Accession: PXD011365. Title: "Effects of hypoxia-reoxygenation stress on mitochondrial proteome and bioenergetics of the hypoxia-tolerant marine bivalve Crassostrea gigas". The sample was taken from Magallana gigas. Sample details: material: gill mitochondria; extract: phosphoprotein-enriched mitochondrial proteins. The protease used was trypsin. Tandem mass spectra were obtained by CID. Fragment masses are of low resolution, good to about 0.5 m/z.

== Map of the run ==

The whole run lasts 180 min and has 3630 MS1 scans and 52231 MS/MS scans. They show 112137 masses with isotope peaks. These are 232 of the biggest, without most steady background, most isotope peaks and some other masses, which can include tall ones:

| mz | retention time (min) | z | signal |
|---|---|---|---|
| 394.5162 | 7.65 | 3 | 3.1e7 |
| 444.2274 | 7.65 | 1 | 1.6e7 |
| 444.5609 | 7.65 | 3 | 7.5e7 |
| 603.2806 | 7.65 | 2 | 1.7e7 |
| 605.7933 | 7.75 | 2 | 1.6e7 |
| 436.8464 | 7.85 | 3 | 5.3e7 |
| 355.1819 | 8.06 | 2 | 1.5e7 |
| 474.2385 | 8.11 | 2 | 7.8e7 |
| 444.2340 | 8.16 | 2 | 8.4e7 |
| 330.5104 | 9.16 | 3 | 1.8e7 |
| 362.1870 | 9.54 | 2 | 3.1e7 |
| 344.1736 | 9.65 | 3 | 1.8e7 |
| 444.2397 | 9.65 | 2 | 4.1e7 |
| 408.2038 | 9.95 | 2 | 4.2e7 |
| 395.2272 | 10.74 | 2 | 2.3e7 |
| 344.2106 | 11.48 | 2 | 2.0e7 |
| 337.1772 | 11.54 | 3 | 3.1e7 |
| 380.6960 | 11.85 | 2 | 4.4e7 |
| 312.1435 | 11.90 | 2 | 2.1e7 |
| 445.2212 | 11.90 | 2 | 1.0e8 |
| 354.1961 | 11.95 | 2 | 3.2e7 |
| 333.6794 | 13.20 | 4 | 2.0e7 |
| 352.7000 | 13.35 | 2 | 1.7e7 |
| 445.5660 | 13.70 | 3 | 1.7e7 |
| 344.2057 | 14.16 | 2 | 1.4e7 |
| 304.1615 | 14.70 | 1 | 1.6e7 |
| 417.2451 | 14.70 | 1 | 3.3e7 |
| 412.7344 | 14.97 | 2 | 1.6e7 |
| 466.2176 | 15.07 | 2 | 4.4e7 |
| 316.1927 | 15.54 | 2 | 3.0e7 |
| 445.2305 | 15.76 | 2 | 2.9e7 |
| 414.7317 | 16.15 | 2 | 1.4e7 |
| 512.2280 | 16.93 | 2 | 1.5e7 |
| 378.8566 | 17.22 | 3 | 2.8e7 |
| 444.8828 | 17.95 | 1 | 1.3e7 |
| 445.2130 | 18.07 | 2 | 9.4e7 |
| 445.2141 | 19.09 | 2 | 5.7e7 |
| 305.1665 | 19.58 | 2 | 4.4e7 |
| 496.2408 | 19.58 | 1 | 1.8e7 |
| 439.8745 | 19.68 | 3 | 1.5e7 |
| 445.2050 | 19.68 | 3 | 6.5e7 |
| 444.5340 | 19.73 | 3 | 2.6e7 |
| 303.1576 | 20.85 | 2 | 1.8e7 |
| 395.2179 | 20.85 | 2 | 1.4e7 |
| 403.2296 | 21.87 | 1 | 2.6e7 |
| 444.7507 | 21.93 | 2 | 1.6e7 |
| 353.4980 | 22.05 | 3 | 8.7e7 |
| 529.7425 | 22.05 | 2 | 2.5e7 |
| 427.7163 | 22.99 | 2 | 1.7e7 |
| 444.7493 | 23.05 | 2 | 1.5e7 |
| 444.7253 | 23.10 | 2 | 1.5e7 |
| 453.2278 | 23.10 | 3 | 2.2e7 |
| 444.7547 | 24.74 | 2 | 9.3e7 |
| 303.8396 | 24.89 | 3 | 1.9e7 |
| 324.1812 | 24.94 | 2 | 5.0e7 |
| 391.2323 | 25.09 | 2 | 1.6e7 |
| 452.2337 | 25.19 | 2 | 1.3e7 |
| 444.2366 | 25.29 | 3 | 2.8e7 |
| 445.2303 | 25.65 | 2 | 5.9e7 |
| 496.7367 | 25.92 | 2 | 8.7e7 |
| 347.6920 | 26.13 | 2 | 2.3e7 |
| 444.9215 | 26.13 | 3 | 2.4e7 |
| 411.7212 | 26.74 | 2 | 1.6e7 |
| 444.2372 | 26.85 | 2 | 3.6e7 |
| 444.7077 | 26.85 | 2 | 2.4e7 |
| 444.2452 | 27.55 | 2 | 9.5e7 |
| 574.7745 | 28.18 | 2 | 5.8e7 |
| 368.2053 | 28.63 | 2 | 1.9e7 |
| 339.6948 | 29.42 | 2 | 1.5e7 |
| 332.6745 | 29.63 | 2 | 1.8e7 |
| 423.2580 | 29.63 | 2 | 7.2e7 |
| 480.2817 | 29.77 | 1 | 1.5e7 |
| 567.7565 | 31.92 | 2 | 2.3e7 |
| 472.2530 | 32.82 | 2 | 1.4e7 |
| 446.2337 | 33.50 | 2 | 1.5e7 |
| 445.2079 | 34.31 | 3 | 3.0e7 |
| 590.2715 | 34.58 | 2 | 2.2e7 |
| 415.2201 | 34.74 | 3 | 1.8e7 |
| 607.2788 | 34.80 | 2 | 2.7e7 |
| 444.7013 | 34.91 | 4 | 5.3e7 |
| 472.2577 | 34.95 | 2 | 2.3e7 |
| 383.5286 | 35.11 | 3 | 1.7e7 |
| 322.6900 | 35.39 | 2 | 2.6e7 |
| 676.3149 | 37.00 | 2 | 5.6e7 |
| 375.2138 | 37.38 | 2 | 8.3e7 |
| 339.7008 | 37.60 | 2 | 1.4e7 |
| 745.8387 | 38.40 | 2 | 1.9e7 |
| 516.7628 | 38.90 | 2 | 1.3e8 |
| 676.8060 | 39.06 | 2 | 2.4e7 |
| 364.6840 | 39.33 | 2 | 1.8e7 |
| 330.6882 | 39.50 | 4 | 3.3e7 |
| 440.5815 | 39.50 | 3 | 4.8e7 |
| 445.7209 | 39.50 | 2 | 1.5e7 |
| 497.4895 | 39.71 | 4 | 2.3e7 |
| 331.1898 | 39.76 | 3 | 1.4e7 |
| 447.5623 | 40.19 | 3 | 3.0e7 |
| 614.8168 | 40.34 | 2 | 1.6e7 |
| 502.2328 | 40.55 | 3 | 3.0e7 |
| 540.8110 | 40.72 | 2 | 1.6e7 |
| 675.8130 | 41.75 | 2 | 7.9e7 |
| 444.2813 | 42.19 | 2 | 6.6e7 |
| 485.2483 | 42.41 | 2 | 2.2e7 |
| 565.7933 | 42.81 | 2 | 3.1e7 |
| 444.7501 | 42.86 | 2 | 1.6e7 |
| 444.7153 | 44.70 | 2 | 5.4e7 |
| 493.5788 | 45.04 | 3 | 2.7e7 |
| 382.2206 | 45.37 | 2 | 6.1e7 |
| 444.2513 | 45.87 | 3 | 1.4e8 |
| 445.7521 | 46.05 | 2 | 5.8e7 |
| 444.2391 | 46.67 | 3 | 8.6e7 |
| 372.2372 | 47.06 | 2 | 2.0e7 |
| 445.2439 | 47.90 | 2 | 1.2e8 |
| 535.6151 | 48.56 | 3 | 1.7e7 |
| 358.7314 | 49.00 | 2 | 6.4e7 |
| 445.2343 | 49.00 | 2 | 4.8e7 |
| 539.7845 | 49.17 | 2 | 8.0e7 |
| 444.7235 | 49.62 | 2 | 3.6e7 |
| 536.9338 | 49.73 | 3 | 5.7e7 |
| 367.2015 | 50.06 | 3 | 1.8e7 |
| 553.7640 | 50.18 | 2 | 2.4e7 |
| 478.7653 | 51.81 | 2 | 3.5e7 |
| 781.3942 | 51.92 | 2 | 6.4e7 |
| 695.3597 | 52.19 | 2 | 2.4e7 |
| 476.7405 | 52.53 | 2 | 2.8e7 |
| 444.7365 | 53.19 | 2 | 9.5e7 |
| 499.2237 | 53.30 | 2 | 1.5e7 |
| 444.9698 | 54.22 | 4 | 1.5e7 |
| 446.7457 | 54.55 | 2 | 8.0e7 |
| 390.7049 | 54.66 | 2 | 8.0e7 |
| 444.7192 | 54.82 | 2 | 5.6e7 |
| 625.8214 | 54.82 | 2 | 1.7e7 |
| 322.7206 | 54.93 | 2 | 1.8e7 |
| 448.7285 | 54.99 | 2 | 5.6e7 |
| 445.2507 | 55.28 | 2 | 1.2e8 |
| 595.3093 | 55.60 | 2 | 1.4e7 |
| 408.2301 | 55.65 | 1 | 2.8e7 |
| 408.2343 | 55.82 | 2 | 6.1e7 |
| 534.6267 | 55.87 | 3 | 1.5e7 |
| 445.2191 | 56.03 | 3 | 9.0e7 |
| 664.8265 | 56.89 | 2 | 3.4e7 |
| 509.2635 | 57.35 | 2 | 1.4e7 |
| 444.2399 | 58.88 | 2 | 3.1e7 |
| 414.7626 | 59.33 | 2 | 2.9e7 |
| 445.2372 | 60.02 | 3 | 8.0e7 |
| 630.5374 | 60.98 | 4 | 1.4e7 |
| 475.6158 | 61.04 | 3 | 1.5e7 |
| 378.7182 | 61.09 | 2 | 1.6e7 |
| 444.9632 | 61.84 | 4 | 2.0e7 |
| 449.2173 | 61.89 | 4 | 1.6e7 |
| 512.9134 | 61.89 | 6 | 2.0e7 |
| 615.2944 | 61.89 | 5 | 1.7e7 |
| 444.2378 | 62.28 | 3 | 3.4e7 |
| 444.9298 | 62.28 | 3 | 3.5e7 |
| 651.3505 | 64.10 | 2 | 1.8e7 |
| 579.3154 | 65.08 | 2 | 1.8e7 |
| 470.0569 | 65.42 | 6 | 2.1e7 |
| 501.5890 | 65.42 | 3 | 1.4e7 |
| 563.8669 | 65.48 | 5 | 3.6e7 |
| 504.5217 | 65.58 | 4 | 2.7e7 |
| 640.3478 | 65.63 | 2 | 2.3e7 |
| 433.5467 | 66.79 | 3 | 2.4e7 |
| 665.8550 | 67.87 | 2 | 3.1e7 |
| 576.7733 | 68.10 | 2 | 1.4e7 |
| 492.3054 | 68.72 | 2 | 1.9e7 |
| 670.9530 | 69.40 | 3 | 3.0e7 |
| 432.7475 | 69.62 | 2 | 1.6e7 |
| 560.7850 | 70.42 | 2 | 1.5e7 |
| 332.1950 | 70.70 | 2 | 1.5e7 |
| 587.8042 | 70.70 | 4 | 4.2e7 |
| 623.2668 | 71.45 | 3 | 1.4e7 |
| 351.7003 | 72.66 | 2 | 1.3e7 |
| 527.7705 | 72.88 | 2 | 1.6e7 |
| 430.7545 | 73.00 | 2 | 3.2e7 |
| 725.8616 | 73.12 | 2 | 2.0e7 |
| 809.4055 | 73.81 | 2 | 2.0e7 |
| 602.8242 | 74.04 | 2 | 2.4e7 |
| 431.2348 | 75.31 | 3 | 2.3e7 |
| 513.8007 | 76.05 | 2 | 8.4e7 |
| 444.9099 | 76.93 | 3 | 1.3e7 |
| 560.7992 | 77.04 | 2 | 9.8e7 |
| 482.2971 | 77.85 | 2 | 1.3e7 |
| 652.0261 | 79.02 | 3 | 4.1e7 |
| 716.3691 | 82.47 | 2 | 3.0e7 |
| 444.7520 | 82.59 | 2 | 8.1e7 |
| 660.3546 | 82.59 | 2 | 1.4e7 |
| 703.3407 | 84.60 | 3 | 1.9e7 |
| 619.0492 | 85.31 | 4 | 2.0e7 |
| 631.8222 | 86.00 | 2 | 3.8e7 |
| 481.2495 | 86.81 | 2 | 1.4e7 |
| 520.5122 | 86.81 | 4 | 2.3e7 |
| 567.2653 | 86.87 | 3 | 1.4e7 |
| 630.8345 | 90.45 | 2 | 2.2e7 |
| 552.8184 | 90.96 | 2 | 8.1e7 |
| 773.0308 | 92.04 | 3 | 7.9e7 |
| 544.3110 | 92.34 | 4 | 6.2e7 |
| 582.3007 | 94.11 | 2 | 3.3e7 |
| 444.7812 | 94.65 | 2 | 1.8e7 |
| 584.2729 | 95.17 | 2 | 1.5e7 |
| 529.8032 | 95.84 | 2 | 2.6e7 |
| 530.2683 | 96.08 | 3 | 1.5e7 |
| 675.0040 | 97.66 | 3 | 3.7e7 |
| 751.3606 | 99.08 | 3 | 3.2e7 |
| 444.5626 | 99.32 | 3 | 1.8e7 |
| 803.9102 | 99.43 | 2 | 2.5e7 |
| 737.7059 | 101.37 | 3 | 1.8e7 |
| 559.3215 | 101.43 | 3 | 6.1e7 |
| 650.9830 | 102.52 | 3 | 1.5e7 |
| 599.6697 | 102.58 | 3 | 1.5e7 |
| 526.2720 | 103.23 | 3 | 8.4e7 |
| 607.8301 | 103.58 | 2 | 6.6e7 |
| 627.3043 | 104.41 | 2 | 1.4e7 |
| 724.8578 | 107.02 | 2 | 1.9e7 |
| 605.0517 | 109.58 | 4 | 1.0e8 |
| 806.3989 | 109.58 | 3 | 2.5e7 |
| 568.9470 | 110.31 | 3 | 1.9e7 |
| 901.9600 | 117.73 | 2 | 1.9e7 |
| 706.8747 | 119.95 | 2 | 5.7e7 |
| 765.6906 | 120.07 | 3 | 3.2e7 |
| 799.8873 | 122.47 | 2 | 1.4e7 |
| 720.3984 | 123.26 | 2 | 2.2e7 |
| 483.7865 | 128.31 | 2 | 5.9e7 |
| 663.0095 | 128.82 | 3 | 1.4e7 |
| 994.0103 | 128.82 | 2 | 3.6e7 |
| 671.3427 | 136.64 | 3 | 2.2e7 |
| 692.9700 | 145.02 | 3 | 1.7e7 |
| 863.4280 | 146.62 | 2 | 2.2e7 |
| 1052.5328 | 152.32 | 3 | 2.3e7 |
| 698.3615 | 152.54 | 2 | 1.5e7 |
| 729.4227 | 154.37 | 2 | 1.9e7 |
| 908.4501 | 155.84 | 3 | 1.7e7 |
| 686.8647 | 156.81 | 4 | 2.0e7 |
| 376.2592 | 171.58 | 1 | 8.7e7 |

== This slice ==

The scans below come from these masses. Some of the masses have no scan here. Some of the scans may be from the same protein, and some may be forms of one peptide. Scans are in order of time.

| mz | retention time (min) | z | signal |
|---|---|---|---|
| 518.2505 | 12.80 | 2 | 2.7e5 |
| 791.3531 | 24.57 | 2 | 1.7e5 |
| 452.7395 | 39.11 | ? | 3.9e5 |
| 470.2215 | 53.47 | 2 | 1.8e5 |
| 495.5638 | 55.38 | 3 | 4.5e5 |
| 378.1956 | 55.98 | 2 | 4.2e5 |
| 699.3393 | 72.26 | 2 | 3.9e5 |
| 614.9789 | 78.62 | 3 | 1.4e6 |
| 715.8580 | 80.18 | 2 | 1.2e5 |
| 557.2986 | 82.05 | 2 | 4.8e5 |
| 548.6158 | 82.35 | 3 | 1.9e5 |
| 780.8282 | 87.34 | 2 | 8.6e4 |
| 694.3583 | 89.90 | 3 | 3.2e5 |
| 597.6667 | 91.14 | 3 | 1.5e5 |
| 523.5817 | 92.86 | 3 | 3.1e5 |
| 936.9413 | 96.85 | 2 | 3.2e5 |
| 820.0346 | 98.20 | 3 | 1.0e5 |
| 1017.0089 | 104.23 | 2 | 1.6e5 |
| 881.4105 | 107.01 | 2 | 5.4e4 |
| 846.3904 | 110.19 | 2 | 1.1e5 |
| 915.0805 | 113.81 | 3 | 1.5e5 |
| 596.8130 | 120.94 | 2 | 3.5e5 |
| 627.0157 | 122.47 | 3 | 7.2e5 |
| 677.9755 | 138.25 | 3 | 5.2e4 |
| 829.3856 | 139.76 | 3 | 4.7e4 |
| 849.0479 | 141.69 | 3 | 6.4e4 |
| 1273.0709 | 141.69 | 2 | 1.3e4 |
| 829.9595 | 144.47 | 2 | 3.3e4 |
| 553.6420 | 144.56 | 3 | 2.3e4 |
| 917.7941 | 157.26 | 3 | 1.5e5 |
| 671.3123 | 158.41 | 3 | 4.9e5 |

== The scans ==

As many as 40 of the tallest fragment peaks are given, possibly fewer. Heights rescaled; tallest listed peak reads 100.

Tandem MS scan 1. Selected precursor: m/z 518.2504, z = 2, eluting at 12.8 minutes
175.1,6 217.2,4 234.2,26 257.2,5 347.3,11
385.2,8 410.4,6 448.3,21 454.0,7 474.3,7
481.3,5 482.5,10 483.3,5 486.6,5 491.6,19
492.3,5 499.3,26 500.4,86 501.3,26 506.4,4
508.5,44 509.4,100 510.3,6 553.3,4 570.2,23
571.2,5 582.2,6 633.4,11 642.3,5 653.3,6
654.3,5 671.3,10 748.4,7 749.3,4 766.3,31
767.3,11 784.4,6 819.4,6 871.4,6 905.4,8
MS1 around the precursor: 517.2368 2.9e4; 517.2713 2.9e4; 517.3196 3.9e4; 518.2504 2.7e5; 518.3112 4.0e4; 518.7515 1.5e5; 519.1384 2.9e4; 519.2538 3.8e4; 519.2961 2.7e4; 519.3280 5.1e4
Labelled peaks: 234.2 y2, 347.3 y3, 448.3 y4, 633.4 y6, 748.4 y7, 819.4 y8, 410.4 y8++, 454.0 y9++, 385.2 b4-H2O, 499.3 b5-H2O, 570.2 b6-H2O, 671.3 b7-H2O, 784.4 b8-H2O, 871.4 b9-H2O, 509.4 prec-H2O++, 749.3 y7 13C
Putative peptide: ESADNATISK
Conf.: very high
From: BtpA family membrane complex biogenesis protein (A0A8W8JV69, Magallana gigas)

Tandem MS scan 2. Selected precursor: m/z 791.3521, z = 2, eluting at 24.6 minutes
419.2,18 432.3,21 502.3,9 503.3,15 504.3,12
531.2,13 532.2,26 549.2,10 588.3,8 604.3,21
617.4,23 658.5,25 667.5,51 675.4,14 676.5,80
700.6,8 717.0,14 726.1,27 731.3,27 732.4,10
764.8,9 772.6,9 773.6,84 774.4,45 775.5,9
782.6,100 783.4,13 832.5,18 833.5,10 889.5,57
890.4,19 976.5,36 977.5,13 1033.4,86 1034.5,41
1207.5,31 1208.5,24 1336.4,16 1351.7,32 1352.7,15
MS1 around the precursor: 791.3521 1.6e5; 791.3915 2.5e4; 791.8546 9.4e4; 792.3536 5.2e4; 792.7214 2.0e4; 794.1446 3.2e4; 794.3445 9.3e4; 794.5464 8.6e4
Labelled peaks: 432.3 y4, 503.3 y5, 617.4 y6, 731.3 y7, 832.5 y8, 889.5 y9, 976.5 y10, 1033.4 y11, 1207.5 y12, 604.3 y12++, 1351.7 y14, 676.5 y14++, 726.1 y15++, 549.2 b5, 1336.4 b14, 717.0 y15-H2O++, 531.2 b5-H2O, 532.2 b5-NH3, 588.3 b6-H2O, 675.4 b7-H2O, 782.6 prec-H2O++, 732.4 y7 13C, 833.5 y8 13C, 890.4 y9 13C, 977.5 y10 13C, 1034.5 y11 13C, 1208.5 y12 13C, 1352.7 y14 13C
Putative peptide: MVGSC[Propionamide]GSGTNNAGEVK
Conf.: high
From: BTB/POZ domain-containing protein KCTD16 (CGI_10024288, K1QJV9, Magallana gigas)

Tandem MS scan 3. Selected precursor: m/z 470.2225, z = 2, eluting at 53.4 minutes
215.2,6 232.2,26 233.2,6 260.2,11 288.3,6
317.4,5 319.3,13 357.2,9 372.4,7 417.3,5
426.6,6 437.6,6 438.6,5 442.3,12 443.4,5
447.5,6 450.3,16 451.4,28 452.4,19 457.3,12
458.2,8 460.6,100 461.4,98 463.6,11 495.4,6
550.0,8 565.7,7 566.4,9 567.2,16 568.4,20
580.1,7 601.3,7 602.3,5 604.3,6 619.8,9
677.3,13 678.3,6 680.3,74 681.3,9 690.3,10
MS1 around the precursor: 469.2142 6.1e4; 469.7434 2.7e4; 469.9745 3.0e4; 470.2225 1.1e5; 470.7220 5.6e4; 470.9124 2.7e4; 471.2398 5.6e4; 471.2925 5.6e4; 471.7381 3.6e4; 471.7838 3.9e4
Labelled peaks: 288.3 y2, 451.4 y3, 566.4 y4, 680.3 y5, 260.2 b2, 357.2 b3-NH3, 232.2 a2, 681.3 y5 13C
Putative peptide: C[Carbamidomethyl]VNDYLR
Conf.: high
From: BtpA family membrane complex biogenesis protein (A0A8W8JV69, Magallana gigas)

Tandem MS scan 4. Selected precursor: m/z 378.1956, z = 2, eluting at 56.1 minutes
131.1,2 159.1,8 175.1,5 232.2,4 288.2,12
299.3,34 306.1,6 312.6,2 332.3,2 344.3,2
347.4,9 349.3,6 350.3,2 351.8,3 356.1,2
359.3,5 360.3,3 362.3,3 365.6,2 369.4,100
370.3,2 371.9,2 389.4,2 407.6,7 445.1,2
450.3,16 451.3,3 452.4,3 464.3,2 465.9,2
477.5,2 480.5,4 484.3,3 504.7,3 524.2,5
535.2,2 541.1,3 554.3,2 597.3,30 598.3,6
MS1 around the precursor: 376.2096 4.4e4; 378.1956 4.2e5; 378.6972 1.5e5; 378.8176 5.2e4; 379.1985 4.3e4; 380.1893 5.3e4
Labelled peaks: 175.1 y1, 232.2 y2, 450.3 y4, 597.3 y5, 299.3 y5++, 159.1 b2, 306.1 b3, 524.2 b5, 288.2 b3-H2O, 131.1 a2, 369.4 prec-H2O++, 451.3 y4 13C, 598.3 y5 13C
Putative peptide: GTFAFGR
Conf.: moderate
From: BTB/POZ domain-containing protein KCTD16 (CGI_10024288, K1QJV9, Magallana gigas), if the peptide is right

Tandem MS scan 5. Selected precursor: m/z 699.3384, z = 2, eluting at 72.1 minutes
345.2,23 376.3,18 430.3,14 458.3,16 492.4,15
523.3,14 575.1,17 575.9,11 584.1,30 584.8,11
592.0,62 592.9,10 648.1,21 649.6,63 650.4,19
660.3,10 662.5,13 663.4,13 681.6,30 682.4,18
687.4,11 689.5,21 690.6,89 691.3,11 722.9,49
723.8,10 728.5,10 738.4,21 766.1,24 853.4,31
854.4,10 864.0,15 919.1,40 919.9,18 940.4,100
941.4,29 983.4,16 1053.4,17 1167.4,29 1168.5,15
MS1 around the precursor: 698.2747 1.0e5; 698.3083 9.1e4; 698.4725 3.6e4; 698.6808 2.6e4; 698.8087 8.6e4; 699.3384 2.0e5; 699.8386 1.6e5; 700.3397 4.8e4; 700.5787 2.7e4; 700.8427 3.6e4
Labelled peaks: 376.3 y3, 523.3 y4, 738.4 y6, 853.4 y7, 940.4 y8, 1053.4 y9, 1167.4 y10, 649.6 y11++, 345.2 b3, 458.3 b4, 660.3 b6, 430.3 a4, 690.6 prec-H2O++, 854.4 y7 13C, 941.4 y8 13C, 1168.5 y10 13C
Putative peptide: VMNLSDNTFTQK
Conf.: very high
From: Ran-GTPase activating protein 1 C-terminal domain-containing protein (A0A8W8LFC7, Magallana gigas)

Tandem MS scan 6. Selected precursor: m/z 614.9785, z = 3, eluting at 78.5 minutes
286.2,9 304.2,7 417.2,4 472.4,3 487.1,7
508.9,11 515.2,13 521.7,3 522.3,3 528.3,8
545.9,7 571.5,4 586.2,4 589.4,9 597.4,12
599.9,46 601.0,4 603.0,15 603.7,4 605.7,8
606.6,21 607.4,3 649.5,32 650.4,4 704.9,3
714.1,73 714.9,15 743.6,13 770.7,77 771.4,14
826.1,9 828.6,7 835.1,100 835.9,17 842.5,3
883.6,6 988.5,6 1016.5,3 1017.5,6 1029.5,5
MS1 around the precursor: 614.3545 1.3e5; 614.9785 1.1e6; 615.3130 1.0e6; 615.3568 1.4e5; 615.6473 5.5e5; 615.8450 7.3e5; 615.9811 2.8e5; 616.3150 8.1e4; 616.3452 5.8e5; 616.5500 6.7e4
Labelled peaks: 528.3 y4, 842.5 y7, 472.4 y8++, 521.7 y9++, 571.5 y10++, 599.9 y11++, 649.5 y12++, 714.1 y13++, 770.7 y14++, 835.1 y15++, 586.2 y16+++, 304.2 b3, 417.2 b4, 704.9 y13-H2O++, 826.1 y15-H2O++, 286.2 b3-H2O
Putative peptide: SSEIEVGVVTAENPHFK
Conf.: very high
From: Proteasome subunit alpha type (A0A8W8I055, Magallana gigas)

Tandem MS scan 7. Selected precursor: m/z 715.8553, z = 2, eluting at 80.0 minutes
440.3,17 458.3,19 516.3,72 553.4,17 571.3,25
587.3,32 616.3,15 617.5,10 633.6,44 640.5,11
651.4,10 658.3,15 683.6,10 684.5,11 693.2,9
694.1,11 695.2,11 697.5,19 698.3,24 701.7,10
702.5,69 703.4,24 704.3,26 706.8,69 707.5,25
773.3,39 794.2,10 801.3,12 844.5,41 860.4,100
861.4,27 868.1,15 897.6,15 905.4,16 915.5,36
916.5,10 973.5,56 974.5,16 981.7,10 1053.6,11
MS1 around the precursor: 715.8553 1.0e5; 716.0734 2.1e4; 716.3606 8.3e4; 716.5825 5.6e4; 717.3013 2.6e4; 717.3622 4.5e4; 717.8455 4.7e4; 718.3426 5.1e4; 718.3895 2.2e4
Labelled peaks: 516.3 y4, 587.3 y5, 702.5 y6, 773.3 y7, 860.4 y8, 973.5 y9, 458.3 b5, 571.3 b6, 658.3 b7, 844.5 b9, 915.5 b10, 440.3 b5-H2O, 553.4 b6-H2O, 897.6 b10-H2O, 706.8 prec-H2O++, 703.4 y6 13C, 861.4 y8 13C, 916.5 b10 13C, 974.5 y9 13C
Putative peptide: SGISLISADAPEDR
Conf.: high
From: Uncharacterized protein (A0A8W8HUI2, Magallana gigas)

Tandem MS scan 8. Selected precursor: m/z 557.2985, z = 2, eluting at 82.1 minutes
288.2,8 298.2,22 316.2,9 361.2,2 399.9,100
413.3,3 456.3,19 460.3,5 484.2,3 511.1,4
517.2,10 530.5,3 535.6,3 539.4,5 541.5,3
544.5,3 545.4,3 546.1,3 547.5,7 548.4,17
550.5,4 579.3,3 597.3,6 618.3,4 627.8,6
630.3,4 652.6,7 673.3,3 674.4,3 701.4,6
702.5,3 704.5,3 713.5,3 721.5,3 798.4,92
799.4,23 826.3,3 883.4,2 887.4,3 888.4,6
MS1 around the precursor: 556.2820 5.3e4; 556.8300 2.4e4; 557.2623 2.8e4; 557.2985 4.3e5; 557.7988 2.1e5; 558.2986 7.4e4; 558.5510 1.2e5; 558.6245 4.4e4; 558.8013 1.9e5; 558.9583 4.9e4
Labelled peaks: 517.2 y4, 630.3 y5, 701.4 y6, 798.4 y7, 399.9 y7++, 456.3 y8++, 316.2 b3, 413.3 b4, 484.2 b5, 597.3 b6, 826.3 b8, 298.2 b3-H2O, 579.3 b6-H2O, 548.4 prec-H2O++, 702.5 y6 13C, 799.4 y7 13C
Putative peptide: DSLPAINDVR[Methyl]
Conf.: moderate
Alternative assignments: DSLPAIND[Methyl]VR - very low
Too few site-determining ions to place the modification firmly.
From: NAD(P)H oxidase (H2O2-forming) (A0A8W8MSM9, Magallana gigas)

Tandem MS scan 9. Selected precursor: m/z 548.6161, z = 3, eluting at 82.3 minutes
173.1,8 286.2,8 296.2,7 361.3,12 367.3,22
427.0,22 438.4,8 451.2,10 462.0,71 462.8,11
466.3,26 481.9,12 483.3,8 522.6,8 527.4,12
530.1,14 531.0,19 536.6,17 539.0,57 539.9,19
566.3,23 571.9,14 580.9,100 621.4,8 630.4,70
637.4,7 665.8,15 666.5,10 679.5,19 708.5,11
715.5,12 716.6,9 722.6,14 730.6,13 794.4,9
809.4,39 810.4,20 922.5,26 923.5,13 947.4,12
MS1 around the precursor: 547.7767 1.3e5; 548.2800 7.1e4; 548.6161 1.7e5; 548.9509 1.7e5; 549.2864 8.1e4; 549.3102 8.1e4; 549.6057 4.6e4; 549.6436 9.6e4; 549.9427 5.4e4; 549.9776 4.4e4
Labelled peaks: 451.2 y3, 566.3 y4, 679.5 y5, 794.4 y6, 580.9 y10++, 630.4 y11++, 665.8 y12++, 722.6 y13++, 483.3 b10++, 571.9 y10-H2O++, 621.4 y11-H2O++, 296.2 b3-H2O, 367.3 b4-H2O, 466.3 b5-H2O, 947.4 b10-H2O, 531.0 b11-H2O++, 173.1 a2, 286.2 a3, 527.4 a6
Putative peptide: EALAVAHSADLDYIR
Conf.: very high
From: BtpA family membrane complex biogenesis protein (A0A8W8JV69, Magallana gigas)

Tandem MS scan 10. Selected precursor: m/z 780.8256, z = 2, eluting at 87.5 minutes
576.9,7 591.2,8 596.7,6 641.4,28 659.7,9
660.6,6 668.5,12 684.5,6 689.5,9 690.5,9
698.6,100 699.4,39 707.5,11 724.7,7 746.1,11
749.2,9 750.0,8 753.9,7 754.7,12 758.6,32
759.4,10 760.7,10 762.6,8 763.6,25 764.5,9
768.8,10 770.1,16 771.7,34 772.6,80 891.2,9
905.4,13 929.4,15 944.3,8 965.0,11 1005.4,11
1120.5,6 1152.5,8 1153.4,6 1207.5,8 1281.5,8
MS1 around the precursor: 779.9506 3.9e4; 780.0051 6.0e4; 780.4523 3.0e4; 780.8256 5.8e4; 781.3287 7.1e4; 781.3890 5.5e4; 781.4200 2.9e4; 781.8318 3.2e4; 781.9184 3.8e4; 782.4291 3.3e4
Labelled peaks: 944.3 y7, 596.7 y9++, 1005.4 b9, 1152.5 b10, 576.9 b10++, 1281.5 b11, 641.4 b11++, 698.6 b12++, 771.7 prec-H2O++, 1153.4 b10 13C
Putative peptide: [Gln->pyro-Glu]-QEGATFNHHFENF
Conf.: high
From: NAD(P)H oxidase (H2O2-forming) (A0A8W8MSM9, Magallana gigas)

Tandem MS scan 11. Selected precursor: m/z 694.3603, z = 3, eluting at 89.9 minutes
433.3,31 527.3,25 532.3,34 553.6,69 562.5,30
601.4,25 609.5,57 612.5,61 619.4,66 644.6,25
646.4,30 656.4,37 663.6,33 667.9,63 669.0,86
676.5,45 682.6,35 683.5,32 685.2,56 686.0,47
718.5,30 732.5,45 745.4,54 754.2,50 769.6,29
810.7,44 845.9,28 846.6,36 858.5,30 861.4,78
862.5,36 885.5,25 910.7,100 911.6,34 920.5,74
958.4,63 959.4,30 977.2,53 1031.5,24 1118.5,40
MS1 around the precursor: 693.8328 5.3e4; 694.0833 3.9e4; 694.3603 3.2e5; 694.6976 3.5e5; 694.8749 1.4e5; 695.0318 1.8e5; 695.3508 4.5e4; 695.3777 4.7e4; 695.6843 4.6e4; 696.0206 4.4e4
Labelled peaks: 646.4 y6, 745.4 y7, 858.5 y8, 562.5 y10++, 676.5 y12++, 920.5 y16++, 977.2 y17++, 601.4 b5, 958.4 b8, 612.5 b10++, 669.0 b11++, 718.5 b12++, 754.2 b13++, 810.7 b14++, 845.9 b15++, 910.7 b16++, 959.4 b8 13C
Putative peptide: KLTEEEIDQHLVAIAEKD
Conf.: very high
From: Proteasome subunit alpha type (A0A8W8I055, Magallana gigas)

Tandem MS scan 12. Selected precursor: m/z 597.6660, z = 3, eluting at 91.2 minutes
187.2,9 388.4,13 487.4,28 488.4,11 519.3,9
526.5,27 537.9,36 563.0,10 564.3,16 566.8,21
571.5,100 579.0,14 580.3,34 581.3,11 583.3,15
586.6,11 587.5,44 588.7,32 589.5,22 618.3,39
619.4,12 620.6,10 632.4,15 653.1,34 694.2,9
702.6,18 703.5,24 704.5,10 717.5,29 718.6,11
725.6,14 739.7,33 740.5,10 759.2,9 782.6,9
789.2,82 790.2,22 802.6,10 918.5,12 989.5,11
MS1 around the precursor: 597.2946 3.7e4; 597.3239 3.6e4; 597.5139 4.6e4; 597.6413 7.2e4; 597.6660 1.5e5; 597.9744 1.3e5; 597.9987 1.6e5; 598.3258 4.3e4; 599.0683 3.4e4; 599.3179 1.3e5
Labelled peaks: none made
Putative peptide: not identified

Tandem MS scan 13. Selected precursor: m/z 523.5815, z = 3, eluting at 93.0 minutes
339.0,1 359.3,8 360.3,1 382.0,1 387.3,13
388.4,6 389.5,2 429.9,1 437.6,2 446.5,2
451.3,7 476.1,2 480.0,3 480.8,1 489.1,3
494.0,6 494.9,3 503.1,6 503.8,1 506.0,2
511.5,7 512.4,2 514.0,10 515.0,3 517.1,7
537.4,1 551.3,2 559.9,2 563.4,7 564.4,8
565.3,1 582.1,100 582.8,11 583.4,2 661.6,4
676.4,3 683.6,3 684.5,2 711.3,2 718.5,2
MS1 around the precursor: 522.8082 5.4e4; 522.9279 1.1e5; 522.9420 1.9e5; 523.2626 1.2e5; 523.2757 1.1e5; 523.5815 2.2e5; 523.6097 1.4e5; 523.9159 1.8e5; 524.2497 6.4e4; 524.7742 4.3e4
Labelled peaks: 451.3 y3, 564.4 y4, 565.3 y4 13C
Putative peptide: WQHYNEFIFER
Conf.: high
From: BTB/POZ domain-containing protein KCTD16 (CGI_10024288, K1QJV9, Magallana gigas)

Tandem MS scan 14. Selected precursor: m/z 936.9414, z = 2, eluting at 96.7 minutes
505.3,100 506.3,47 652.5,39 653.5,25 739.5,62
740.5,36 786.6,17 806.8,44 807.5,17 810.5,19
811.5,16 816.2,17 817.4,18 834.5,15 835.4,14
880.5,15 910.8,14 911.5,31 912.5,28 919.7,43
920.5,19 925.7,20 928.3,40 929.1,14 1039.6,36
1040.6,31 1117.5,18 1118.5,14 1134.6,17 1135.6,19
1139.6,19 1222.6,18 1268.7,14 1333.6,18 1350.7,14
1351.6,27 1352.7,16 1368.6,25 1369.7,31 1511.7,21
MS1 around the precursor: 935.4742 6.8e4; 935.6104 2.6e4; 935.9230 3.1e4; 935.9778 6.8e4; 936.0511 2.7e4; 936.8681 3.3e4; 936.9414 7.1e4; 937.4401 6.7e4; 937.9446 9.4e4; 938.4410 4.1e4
Labelled peaks: 505.3 y4, 652.5 y5, 739.5 y6, 810.5 y7, 911.5 y8, 1039.6 y9, 806.8 y15++, 834.5 b8, 1134.6 b11, 1368.6 b13, 817.4 b8-NH3, 1117.5 b11-NH3, 1350.7 b13-H2O, 1351.6 b13-NH3, 928.3 prec-H2O++, 740.5 y6 13C, 1040.6 y9 13C, 1118.5 b11-NH3 13C, 1352.7 b13-NH3 13C
Putative peptide: NFTGGEEVQTASFPNFK
Conf.: high
From: BtpA family membrane complex biogenesis protein (A0A8W8JV69, Magallana gigas)

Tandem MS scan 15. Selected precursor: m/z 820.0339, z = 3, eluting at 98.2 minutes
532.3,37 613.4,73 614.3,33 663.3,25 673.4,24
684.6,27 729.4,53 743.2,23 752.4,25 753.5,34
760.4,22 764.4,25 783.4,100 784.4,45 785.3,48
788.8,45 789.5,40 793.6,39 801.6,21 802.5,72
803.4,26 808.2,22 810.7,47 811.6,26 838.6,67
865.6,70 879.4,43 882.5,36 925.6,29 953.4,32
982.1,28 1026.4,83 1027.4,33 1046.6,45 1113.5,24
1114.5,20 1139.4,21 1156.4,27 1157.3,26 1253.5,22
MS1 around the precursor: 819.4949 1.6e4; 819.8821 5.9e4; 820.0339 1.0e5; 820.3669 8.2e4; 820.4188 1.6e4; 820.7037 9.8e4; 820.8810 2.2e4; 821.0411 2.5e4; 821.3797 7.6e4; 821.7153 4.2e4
Labelled peaks: 783.4 y6, 882.5 y7, 953.4 y8, 1113.5 y9, 752.4 y12++, 865.6 y14++, 729.4 b7, 673.4 b12++, 753.5 b13++, 788.8 b14++, 838.6 b15++, 925.6 b16++, 982.1 b17++, 1046.6 b18++, 1156.4 b20++ or y19-H2O++, 784.4 y6 13C, 1114.5 y9 13C
Putative peptide: AGDKELDPEFDQC[Carbamidomethyl]AVC[Propionamide]IEGYK
Conf.: high
From: RING-type domain-containing protein (A0A8W8L5W8, Magallana gigas)

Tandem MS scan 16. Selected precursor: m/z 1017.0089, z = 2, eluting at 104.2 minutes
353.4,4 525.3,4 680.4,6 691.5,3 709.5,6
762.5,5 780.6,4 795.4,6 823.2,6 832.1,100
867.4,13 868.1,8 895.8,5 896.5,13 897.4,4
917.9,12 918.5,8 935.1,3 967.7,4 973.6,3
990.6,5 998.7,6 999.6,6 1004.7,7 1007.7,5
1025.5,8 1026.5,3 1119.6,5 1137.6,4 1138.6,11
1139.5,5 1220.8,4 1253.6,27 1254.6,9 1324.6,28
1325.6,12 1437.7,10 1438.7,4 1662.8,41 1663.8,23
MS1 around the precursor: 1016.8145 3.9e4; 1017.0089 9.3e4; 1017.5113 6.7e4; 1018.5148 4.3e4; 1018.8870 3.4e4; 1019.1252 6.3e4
Labelled peaks: 680.4 y6, 795.4 y7, 896.5 y8, 1025.5 y9, 1138.6 y10, 1253.6 y11, 1324.6 y12, 1437.7 y13, 1662.8 y15, 832.1 y15++, 867.4 y16++, 917.9 y17++, 967.7 y18++, 709.5 b7, 780.6 b8, 1137.6 b11, 353.4 b4-H2O, 691.5 b7-H2O, 762.5 b8-H2O, 990.6 b10-H2O, 1119.6 b11-H2O, 1220.8 b12-H2O, 897.4 y8 13C, 1026.5 y9 13C, 1139.5 y10 13C, 1254.6 y11 13C, 1325.6 y12 13C, 1438.7 y13 13C, 1663.8 y15 13C
Putative peptide: VVTAPQIADLETDSDMTVK
Conf.: very high
From: Ig-like domain-containing protein (A0A8W8KSR3, Magallana gigas)

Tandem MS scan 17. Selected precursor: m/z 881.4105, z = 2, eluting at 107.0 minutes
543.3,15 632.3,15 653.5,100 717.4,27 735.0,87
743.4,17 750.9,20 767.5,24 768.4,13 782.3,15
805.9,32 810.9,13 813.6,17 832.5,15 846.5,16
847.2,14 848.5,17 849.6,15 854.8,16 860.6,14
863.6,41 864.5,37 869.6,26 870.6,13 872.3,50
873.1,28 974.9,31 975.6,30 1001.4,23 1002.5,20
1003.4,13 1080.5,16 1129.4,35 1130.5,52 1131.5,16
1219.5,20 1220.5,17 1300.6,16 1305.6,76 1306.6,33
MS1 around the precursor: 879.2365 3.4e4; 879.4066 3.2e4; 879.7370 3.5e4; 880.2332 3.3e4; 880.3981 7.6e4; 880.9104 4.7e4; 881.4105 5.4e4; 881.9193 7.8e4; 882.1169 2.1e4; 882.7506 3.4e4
Labelled peaks: 1130.5 y11, 1300.6 y13, 750.9 y15++, 632.3 b6, 743.4 b8-NH3, 872.3 prec-H2O++, 1131.5 y11 13C
Putative peptide: NFAEGIGASFSTNN[Deamidated]FGK
Conf.: very low
Alternative assignments: NFAEGIGASFSTN[Deamidated]NFGK - very low
Too few site-determining ions to place the modification firmly.
From: NAD(P)H oxidase (H2O2-forming) (A0A8W8MSM9, Magallana gigas), if the peptide is right

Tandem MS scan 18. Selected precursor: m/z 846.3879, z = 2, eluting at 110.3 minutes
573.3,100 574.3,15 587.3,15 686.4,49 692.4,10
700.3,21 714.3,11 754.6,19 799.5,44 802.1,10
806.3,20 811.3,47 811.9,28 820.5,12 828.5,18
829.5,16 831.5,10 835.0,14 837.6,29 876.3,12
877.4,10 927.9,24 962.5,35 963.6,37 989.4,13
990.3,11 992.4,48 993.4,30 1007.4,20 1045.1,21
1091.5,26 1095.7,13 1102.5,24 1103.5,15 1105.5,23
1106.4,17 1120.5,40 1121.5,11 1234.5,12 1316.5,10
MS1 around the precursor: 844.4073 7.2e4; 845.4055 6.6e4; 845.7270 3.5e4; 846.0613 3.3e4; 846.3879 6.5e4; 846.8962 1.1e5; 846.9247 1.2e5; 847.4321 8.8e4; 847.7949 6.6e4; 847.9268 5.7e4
Labelled peaks: 692.4 y5, 806.3 y6, 992.4 y8, 1105.5 y9, 1234.5 y10, 587.3 b5, 700.3 b6, 837.6 prec-H2O++, 993.4 y8 13C, 1106.4 y9 13C
Putative peptide: IAC[Carbamidomethyl]LELGENEYHPF
Conf.: high
From: NAD(P)H oxidase (H2O2-forming) (A0A8W8MSM9, Magallana gigas)

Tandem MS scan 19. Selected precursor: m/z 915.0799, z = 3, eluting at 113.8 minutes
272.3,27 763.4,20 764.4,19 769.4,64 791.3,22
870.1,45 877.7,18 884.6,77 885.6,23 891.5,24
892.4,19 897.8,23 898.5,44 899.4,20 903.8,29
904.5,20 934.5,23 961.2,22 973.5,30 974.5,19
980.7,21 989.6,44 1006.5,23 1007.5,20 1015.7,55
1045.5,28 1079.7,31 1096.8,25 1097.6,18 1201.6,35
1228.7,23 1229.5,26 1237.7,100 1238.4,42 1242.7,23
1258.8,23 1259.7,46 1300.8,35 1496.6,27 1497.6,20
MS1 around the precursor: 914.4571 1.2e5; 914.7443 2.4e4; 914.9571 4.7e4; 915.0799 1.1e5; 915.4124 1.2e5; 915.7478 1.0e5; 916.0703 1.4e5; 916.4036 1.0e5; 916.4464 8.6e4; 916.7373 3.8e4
Labelled peaks: 763.4 y6, 891.5 y8, 1006.5 y9, 1096.8 y20++
Putative peptide: TFGVFSC[Carbamidomethyl]GPPNMTNNLDGAC[Propionamide]TNLNK
Conf.: very low
From: NAD(P)H oxidase (H2O2-forming) (A0A8W8MSM9, Magallana gigas), if the peptide is right

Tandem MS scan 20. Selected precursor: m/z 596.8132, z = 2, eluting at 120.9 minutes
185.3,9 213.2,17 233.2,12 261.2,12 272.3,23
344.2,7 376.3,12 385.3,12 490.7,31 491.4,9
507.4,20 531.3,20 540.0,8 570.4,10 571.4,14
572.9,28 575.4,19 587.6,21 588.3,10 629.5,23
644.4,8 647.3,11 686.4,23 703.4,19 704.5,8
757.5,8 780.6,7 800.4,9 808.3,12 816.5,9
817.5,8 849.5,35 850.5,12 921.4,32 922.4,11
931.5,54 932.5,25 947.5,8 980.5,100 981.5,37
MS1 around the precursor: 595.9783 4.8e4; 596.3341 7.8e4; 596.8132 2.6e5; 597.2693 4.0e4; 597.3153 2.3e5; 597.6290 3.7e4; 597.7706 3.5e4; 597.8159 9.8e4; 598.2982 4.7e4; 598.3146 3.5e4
Labelled peaks: 272.3 y2, 385.3 y3, 571.4 y4, 686.4 y5, 849.5 y6, 980.5 y7, 490.7 y7++, 213.2 b2, 344.2 b3, 507.4 b4, 808.3 b6, 921.4 b7, 185.3 a2, 850.5 y6 13C, 922.4 b7 13C, 981.5 y7 13C
Putative peptide: IVMYDWLPR
Conf.: very high
From: NAD(P)H oxidase (H2O2-forming) (A0A8W8MSM9, Magallana gigas)

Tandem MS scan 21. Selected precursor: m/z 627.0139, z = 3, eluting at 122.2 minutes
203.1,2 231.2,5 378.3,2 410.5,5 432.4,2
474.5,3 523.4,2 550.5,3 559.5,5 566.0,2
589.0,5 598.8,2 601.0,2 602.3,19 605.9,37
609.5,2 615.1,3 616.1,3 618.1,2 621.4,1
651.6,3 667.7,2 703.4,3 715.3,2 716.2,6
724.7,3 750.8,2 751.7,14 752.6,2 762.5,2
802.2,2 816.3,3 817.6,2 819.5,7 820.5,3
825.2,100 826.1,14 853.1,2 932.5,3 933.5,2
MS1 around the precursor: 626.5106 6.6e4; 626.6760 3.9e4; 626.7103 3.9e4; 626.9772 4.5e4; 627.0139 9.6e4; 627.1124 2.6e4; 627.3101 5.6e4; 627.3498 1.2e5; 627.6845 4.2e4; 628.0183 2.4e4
Labelled peaks: 474.5 y8++, 559.5 y10++, 651.6 y12++, 716.2 y13++, 751.7 y14++, 825.2 y15++, 231.2 b2, 932.5 b9, 933.5 b9 13C
Putative peptide: TEFAEALGLKPTSIFVR
Conf.: very high
From: NAD(P)H oxidase (H2O2-forming) (A0A8W8MSM9, Magallana gigas)

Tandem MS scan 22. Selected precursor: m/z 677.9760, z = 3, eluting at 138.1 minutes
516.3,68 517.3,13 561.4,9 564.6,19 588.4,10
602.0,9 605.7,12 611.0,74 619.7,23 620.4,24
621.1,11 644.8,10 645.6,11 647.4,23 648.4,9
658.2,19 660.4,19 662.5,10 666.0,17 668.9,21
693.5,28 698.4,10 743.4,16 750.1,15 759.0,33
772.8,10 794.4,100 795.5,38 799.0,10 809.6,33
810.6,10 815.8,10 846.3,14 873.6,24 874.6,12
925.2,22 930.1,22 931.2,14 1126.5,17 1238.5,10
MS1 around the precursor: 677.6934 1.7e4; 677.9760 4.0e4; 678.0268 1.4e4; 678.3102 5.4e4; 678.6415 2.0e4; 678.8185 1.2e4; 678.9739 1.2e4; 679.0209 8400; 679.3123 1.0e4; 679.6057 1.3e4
Labelled peaks: 516.3 y4, 647.4 y5, 794.4 y6, 815.8 y14++, 1238.5 b12, 619.7 b12++, 693.5 b13++, 759.0 b14++, 561.4 b11-H2O++, 611.0 b12-H2O++, 750.1 b14-H2O++, 517.3 y4 13C, 648.4 y5 13C, 795.5 y6 13C
Putative peptide: DSEAFNSATDTVFMPFPR
Conf.: high
From: NAD(P)H oxidase (H2O2-forming) (A0A8W8MSM9, Magallana gigas)

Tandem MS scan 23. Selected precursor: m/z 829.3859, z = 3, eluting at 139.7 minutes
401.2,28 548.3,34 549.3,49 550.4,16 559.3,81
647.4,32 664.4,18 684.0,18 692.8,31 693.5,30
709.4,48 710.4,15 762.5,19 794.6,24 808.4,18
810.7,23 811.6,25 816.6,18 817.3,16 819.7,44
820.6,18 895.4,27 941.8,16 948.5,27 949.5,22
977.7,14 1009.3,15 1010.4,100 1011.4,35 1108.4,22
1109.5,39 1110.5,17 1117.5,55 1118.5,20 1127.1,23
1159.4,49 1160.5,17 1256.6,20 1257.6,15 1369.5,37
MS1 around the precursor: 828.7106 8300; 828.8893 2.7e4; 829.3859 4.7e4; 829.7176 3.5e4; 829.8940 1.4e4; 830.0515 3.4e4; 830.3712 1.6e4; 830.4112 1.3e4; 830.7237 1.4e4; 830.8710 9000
Labelled peaks: 1117.5 y10, 559.3 y10++, 664.4 y12++, 1159.4 b9, 1256.6 b10, 1369.5 b11, 1127.1 b19++, 1118.5 y10 13C, 1160.5 b9 13C, 1257.6 b10 13C
Putative peptide: D[Methyl]LMC[Carbamidomethyl]EFEGYPIPSSQQVAWSK
Conf.: very low
Alternative assignments: DLMC[Carbamidomethyl]E[Methyl]FEGYPIPSSQQVAWSK - very low; DLMC[Carbamidomethyl]EFE[Methyl]GYPIPSSQQVAWSK - very low
Too few site-determining ions to place the modification firmly.
From: Ig-like domain-containing protein (A0A8W8KSR3, Magallana gigas), if the peptide is right

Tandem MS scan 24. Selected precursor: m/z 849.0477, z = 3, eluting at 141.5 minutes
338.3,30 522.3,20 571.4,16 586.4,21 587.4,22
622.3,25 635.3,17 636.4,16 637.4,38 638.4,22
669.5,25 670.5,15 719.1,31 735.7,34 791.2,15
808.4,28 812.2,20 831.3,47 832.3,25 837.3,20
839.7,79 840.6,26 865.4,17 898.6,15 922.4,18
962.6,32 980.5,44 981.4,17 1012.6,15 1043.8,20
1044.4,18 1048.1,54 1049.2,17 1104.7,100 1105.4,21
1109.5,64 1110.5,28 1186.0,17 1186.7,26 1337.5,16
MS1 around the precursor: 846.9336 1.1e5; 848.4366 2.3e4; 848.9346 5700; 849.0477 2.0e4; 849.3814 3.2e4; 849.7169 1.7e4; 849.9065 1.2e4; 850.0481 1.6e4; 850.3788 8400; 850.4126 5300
Labelled peaks: 338.3 y2, 522.3 y4, 637.4 y5, 865.4 y7, 980.5 y8, 1109.5 y9, 812.2 y14++, 962.6 y16++, 1044.4 y17++, 622.3 b5, 808.4 b6, 922.4 b7, 1337.5 b11, 669.5 b11++, 719.1 b12++, 898.6 b15++, 1012.6 b17++, 1048.1 b18++, 1104.7 b19++, 1186.0 b20++, 981.4 y8 13C, 1110.5 y9 13C
Putative peptide: LC[Carbamidomethyl]NAYWNSQEAVEDDLDALYR
Conf.: very high
From: NAD(P)H oxidase (H2O2-forming) (A0A8W8MSM9, Magallana gigas)

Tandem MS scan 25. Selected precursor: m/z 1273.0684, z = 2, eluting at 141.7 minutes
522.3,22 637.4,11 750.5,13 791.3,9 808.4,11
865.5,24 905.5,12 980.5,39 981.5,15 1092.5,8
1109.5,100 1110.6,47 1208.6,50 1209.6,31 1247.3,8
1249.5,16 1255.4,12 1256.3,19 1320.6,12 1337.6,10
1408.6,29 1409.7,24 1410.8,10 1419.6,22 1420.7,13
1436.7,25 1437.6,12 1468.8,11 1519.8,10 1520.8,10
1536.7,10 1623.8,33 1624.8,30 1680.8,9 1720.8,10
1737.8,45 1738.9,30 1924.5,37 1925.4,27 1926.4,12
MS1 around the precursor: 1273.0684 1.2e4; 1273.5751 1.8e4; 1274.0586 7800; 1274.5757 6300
Same neutral mass as scan 24, in a different charge state and at about the same time. The peaks in common include scan 24's b6, b11, y4, y5, y7, y8 and y9.
Labelled peaks: 522.3 y4, 637.4 y5, 750.5 y6, 865.5 y7, 980.5 y8, 1109.5 y9, 1208.6 y10, 1408.6 y12, 1536.7 y13, 1623.8 y14, 1737.8 y15, 808.4 b6, 1337.6 b11, 1436.7 b12, 1680.8 b14, 1092.5 y9-NH3, 1720.8 y15-NH3, 791.3 b6-NH3, 905.5 b7-NH3, 1249.5 b10-NH3, 1320.6 b11-NH3, 1419.6 b12-NH3, 981.5 y8 13C, 1110.6 y9 13C, 1209.6 y10 13C, 1409.7 y12 13C, 1420.7 b12-NH3 13C, 1437.6 b12 13C, 1624.8 y14 13C, 1738.9 y15 13C
Putative peptide: LC[Carbamidomethyl]NAYWNSQEAVEDDLDALYR
Conf.: very high
From: NAD(P)H oxidase (H2O2-forming) (A0A8W8MSM9, Magallana gigas)

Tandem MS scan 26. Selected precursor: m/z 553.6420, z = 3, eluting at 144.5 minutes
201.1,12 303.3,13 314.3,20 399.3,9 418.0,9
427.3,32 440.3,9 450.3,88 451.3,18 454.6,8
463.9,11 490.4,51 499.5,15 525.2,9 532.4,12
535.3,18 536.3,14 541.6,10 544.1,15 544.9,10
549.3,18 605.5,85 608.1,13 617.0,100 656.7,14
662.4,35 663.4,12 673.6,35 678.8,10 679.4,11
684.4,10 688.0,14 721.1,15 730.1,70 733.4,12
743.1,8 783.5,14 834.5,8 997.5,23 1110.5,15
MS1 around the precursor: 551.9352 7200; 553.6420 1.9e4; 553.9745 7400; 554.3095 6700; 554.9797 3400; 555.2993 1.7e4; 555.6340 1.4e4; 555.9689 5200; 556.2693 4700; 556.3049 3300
Labelled peaks: 303.3 y2, 450.3 y3, 549.3 y4, 662.4 y5, 733.4 y6, 834.5 y7, 418.0 y7++, 525.2 y9++, 617.0 y11++, 673.6 y12++, 730.1 y13++, 201.1 b2, 314.3 b3, 427.3 b4, 463.9 b9++, 997.5 b10, 499.5 b10++, 1110.5 b11, 605.5 b12++, 678.8 b13++, 743.1 b14++, 532.4 y4-NH3, 721.1 y13-H2O++, 490.4 b10-H2O++, 399.3 a4, 451.3 y3 13C, 663.4 y5 13C
Putative peptide: AELLPSDVTALVFQR
Conf.: very high
From: NAD(P)H oxidase (H2O2-forming) (A0A8W8MSM9, Magallana gigas)

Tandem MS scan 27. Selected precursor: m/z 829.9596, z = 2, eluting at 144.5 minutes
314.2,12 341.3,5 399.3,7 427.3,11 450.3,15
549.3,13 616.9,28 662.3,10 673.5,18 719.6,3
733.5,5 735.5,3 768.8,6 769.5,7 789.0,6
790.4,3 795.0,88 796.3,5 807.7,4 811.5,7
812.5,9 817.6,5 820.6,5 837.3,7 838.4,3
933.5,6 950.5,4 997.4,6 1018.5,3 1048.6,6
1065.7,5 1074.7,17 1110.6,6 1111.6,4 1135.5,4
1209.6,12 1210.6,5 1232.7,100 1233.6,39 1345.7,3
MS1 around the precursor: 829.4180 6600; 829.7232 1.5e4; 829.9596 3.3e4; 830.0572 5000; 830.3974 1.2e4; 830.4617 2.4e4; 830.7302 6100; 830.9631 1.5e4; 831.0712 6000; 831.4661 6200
The same neutral mass as scan 26, in a different charge state and at about the same time. Shared peaks include scan 26's b10, b11, y3, y4, y5, y6, y11++ and y12++.
Labelled peaks: 450.3 y3, 549.3 y4, 662.3 y5, 733.5 y6, 933.5 y8, 1048.6 y9, 1135.5 y10, 1232.7 y11, 616.9 y11++, 1345.7 y12, 673.5 y12++, 314.2 b3, 427.3 b4, 997.4 b10, 1110.6 b11, 1209.6 b12, 817.6 y7-NH3, 399.3 a4, 1111.6 b11 13C, 1210.6 b12 13C, 1233.6 y11 13C
Putative peptide: AELLPSDVTALVFQR
Conf.: very high
From: NAD(P)H oxidase (H2O2-forming) (A0A8W8MSM9, Magallana gigas)

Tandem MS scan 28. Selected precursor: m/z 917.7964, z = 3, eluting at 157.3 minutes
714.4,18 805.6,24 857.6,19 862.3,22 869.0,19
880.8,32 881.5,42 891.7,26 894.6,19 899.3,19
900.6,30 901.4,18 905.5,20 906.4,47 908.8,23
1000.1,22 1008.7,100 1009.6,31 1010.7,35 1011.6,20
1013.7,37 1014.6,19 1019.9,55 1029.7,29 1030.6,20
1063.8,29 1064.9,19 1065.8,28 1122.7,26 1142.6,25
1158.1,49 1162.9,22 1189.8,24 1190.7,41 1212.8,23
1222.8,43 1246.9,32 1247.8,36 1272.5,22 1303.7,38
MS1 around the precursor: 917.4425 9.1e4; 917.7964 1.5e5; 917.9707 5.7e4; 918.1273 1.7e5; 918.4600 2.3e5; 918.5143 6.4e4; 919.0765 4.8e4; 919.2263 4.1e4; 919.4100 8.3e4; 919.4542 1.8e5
Labelled peaks: 1029.7 y9, 1142.6 y10, 1019.9 y17++, 714.4 b6, 805.6 b13++, 862.3 b14++, 1246.9 b21++, 1030.6 y9 13C
Putative peptide: YFNDSSPFYQTQMLTNSLQILLK
Conf.: low
From: BtpA family membrane complex biogenesis protein (A0A8W8JV69, Magallana gigas), if the peptide is right

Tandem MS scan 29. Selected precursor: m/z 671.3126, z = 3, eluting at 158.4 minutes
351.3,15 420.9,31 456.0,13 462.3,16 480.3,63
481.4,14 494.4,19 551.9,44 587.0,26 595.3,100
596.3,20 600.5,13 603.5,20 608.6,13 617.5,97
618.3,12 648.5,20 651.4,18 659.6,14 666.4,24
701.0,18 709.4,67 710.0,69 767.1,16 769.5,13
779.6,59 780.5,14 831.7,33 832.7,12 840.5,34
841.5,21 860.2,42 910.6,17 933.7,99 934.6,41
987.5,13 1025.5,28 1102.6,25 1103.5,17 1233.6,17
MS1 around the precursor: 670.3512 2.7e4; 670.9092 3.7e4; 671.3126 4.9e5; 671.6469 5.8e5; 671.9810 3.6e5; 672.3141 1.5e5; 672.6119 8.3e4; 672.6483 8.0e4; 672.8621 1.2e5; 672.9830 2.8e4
Labelled peaks: 351.3 y3, 480.3 y4, 595.3 y5, 666.4 y6, 779.6 y7, 910.6 y8, 456.0 y8++, 1025.5 y9, 587.0 y10++, 769.5 b6, 840.5 b7, 420.9 b7++, 987.5 b8, 494.4 b8++, 1102.6 b9, 551.9 b9++, 1233.6 b10, 617.5 b10++, 709.4 b12++, 767.1 b13++, 831.7 b14++, 860.2 b15++, 933.7 b16++, 462.3 y4-H2O, 608.6 b10-H2O++, 481.4 y4 13C, 596.3 y5 13C, 780.5 y7 13C, 841.5 b7 13C, 1103.5 b9 13C
Putative peptide: HNFLEQAFDMLADEGFK
Conf.: very high
From: BTB/POZ domain-containing protein KCTD16 (CGI_10024288, K1QJV9, Magallana gigas)

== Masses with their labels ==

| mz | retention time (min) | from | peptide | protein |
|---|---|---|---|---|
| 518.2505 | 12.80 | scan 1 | ESADNATISK | BtpA family membrane complex biogenesis protein (A0A8W8JV69) |
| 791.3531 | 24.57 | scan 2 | MVGSC[Propionamide]GSGTNNAGEVK | BTB/POZ domain-containing protein KCTD16 (K1QJV9) |
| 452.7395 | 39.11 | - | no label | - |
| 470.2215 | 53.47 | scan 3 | C[Carbamidomethyl]VNDYLR | BtpA family membrane complex biogenesis protein (A0A8W8JV69) |
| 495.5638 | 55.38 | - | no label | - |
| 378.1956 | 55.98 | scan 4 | GTFAFGR (uncertain) | BTB/POZ domain-containing protein KCTD16 (K1QJV9), if the peptide is right |
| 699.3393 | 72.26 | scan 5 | VMNLSDNTFTQK | Ran-GTPase activating protein 1 C-terminal domain-containing protein (A0A8W8LFC7) |
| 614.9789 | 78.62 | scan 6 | SSEIEVGVVTAENPHFK | Proteasome subunit alpha type (A0A8W8I055) |
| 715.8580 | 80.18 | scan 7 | SGISLISADAPEDR | Uncharacterized protein (A0A8W8HUI2) |
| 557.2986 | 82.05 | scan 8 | DSLPAINDVR[Methyl] (site uncertain) | NAD(P)H oxidase (H2O2-forming) (A0A8W8MSM9) |
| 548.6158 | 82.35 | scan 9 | EALAVAHSADLDYIR | BtpA family membrane complex biogenesis protein (A0A8W8JV69) |
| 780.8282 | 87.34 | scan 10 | [Gln->pyro-Glu]-QEGATFNHHFENF | NAD(P)H oxidase (H2O2-forming) (A0A8W8MSM9) |
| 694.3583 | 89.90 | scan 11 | KLTEEEIDQHLVAIAEKD | Proteasome subunit alpha type (A0A8W8I055) |
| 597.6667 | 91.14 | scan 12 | no label | - |
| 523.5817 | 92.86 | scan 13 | WQHYNEFIFER | BTB/POZ domain-containing protein KCTD16 (K1QJV9) |
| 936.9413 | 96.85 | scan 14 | NFTGGEEVQTASFPNFK | BtpA family membrane complex biogenesis protein (A0A8W8JV69) |
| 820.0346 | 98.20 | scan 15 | AGDKELDPEFDQC[Carbamidomethyl]AVC[Propionamide]IEGYK | RING-type domain-containing protein (A0A8W8L5W8) |
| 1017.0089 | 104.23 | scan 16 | VVTAPQIADLETDSDMTVK | Ig-like domain-containing protein (A0A8W8KSR3) |
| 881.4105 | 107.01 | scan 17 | NFAEGIGASFSTNN[Deamidated]FGK (only a guess) | NAD(P)H oxidase (H2O2-forming) (A0A8W8MSM9), if the peptide is right |
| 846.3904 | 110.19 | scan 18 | IAC[Carbamidomethyl]LELGENEYHPF | NAD(P)H oxidase (H2O2-forming) (A0A8W8MSM9) |
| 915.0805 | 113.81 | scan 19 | TFGVFSC[Carbamidomethyl]GPPNMTNNLDGAC[Propionamide]TNLNK (only a guess) | NAD(P)H oxidase (H2O2-forming) (A0A8W8MSM9), if the peptide is right |
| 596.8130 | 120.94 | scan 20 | IVMYDWLPR | NAD(P)H oxidase (H2O2-forming) (A0A8W8MSM9) |
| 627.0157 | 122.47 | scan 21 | TEFAEALGLKPTSIFVR | NAD(P)H oxidase (H2O2-forming) (A0A8W8MSM9) |
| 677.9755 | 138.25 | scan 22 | DSEAFNSATDTVFMPFPR | NAD(P)H oxidase (H2O2-forming) (A0A8W8MSM9) |
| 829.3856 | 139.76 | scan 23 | D[Methyl]LMC[Carbamidomethyl]EFEGYPIPSSQQVAWSK (only a guess) | Ig-like domain-containing protein (A0A8W8KSR3), if the peptide is right |
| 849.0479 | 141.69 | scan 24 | LC[Carbamidomethyl]NAYWNSQEAVEDDLDALYR | NAD(P)H oxidase (H2O2-forming) (A0A8W8MSM9) |
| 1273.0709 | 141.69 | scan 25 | LC[Carbamidomethyl]NAYWNSQEAVEDDLDALYR | NAD(P)H oxidase (H2O2-forming) (A0A8W8MSM9) |
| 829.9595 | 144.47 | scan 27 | AELLPSDVTALVFQR | NAD(P)H oxidase (H2O2-forming) (A0A8W8MSM9) |
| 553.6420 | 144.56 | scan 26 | AELLPSDVTALVFQR | NAD(P)H oxidase (H2O2-forming) (A0A8W8MSM9) |
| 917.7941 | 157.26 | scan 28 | YFNDSSPFYQTQMLTNSLQILLK (uncertain) | BtpA family membrane complex biogenesis protein (A0A8W8JV69), if the peptide is right |
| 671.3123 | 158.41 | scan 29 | HNFLEQAFDMLADEGFK | BTB/POZ domain-containing protein KCTD16 (K1QJV9) |

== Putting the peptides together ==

- Scans 1, 3, 9 and 14: 4 peptides of BtpA family membrane complex biogenesis protein (A0A8W8JV69, Magallana gigas). These scans cover residues 87-113, 230-236 and 250-264 of its 431 residues. Scan 28 may belong here too.
- Scans 2, 13 and 29: 3 peptides of BTB/POZ domain-containing protein KCTD16 (CGI_10024288, K1QJV9, Magallana gigas). These scans cover residues 210-242 and 252-262 of its 263 residues. Scan 4 may belong here too.
- Scans 6 and 11: 2 peptides of Proteasome subunit alpha type (A0A8W8I055, Magallana gigas). These scans cover residues 212-246 of its 246 residues.
- Scans 8, 10, 18, 20, 21, 22, 24, 25, 26 and 27: 8 peptides of NAD(P)H oxidase (H2O2-forming) (A0A8W8MSM9, Magallana gigas). These scans cover residues 137-154, 214-223, 312-320, 423-443, 908-924, 1355-1369, 1383-1396 and 1615-1627 of its 1627 residues. Scans 17 and 19 may belong here too.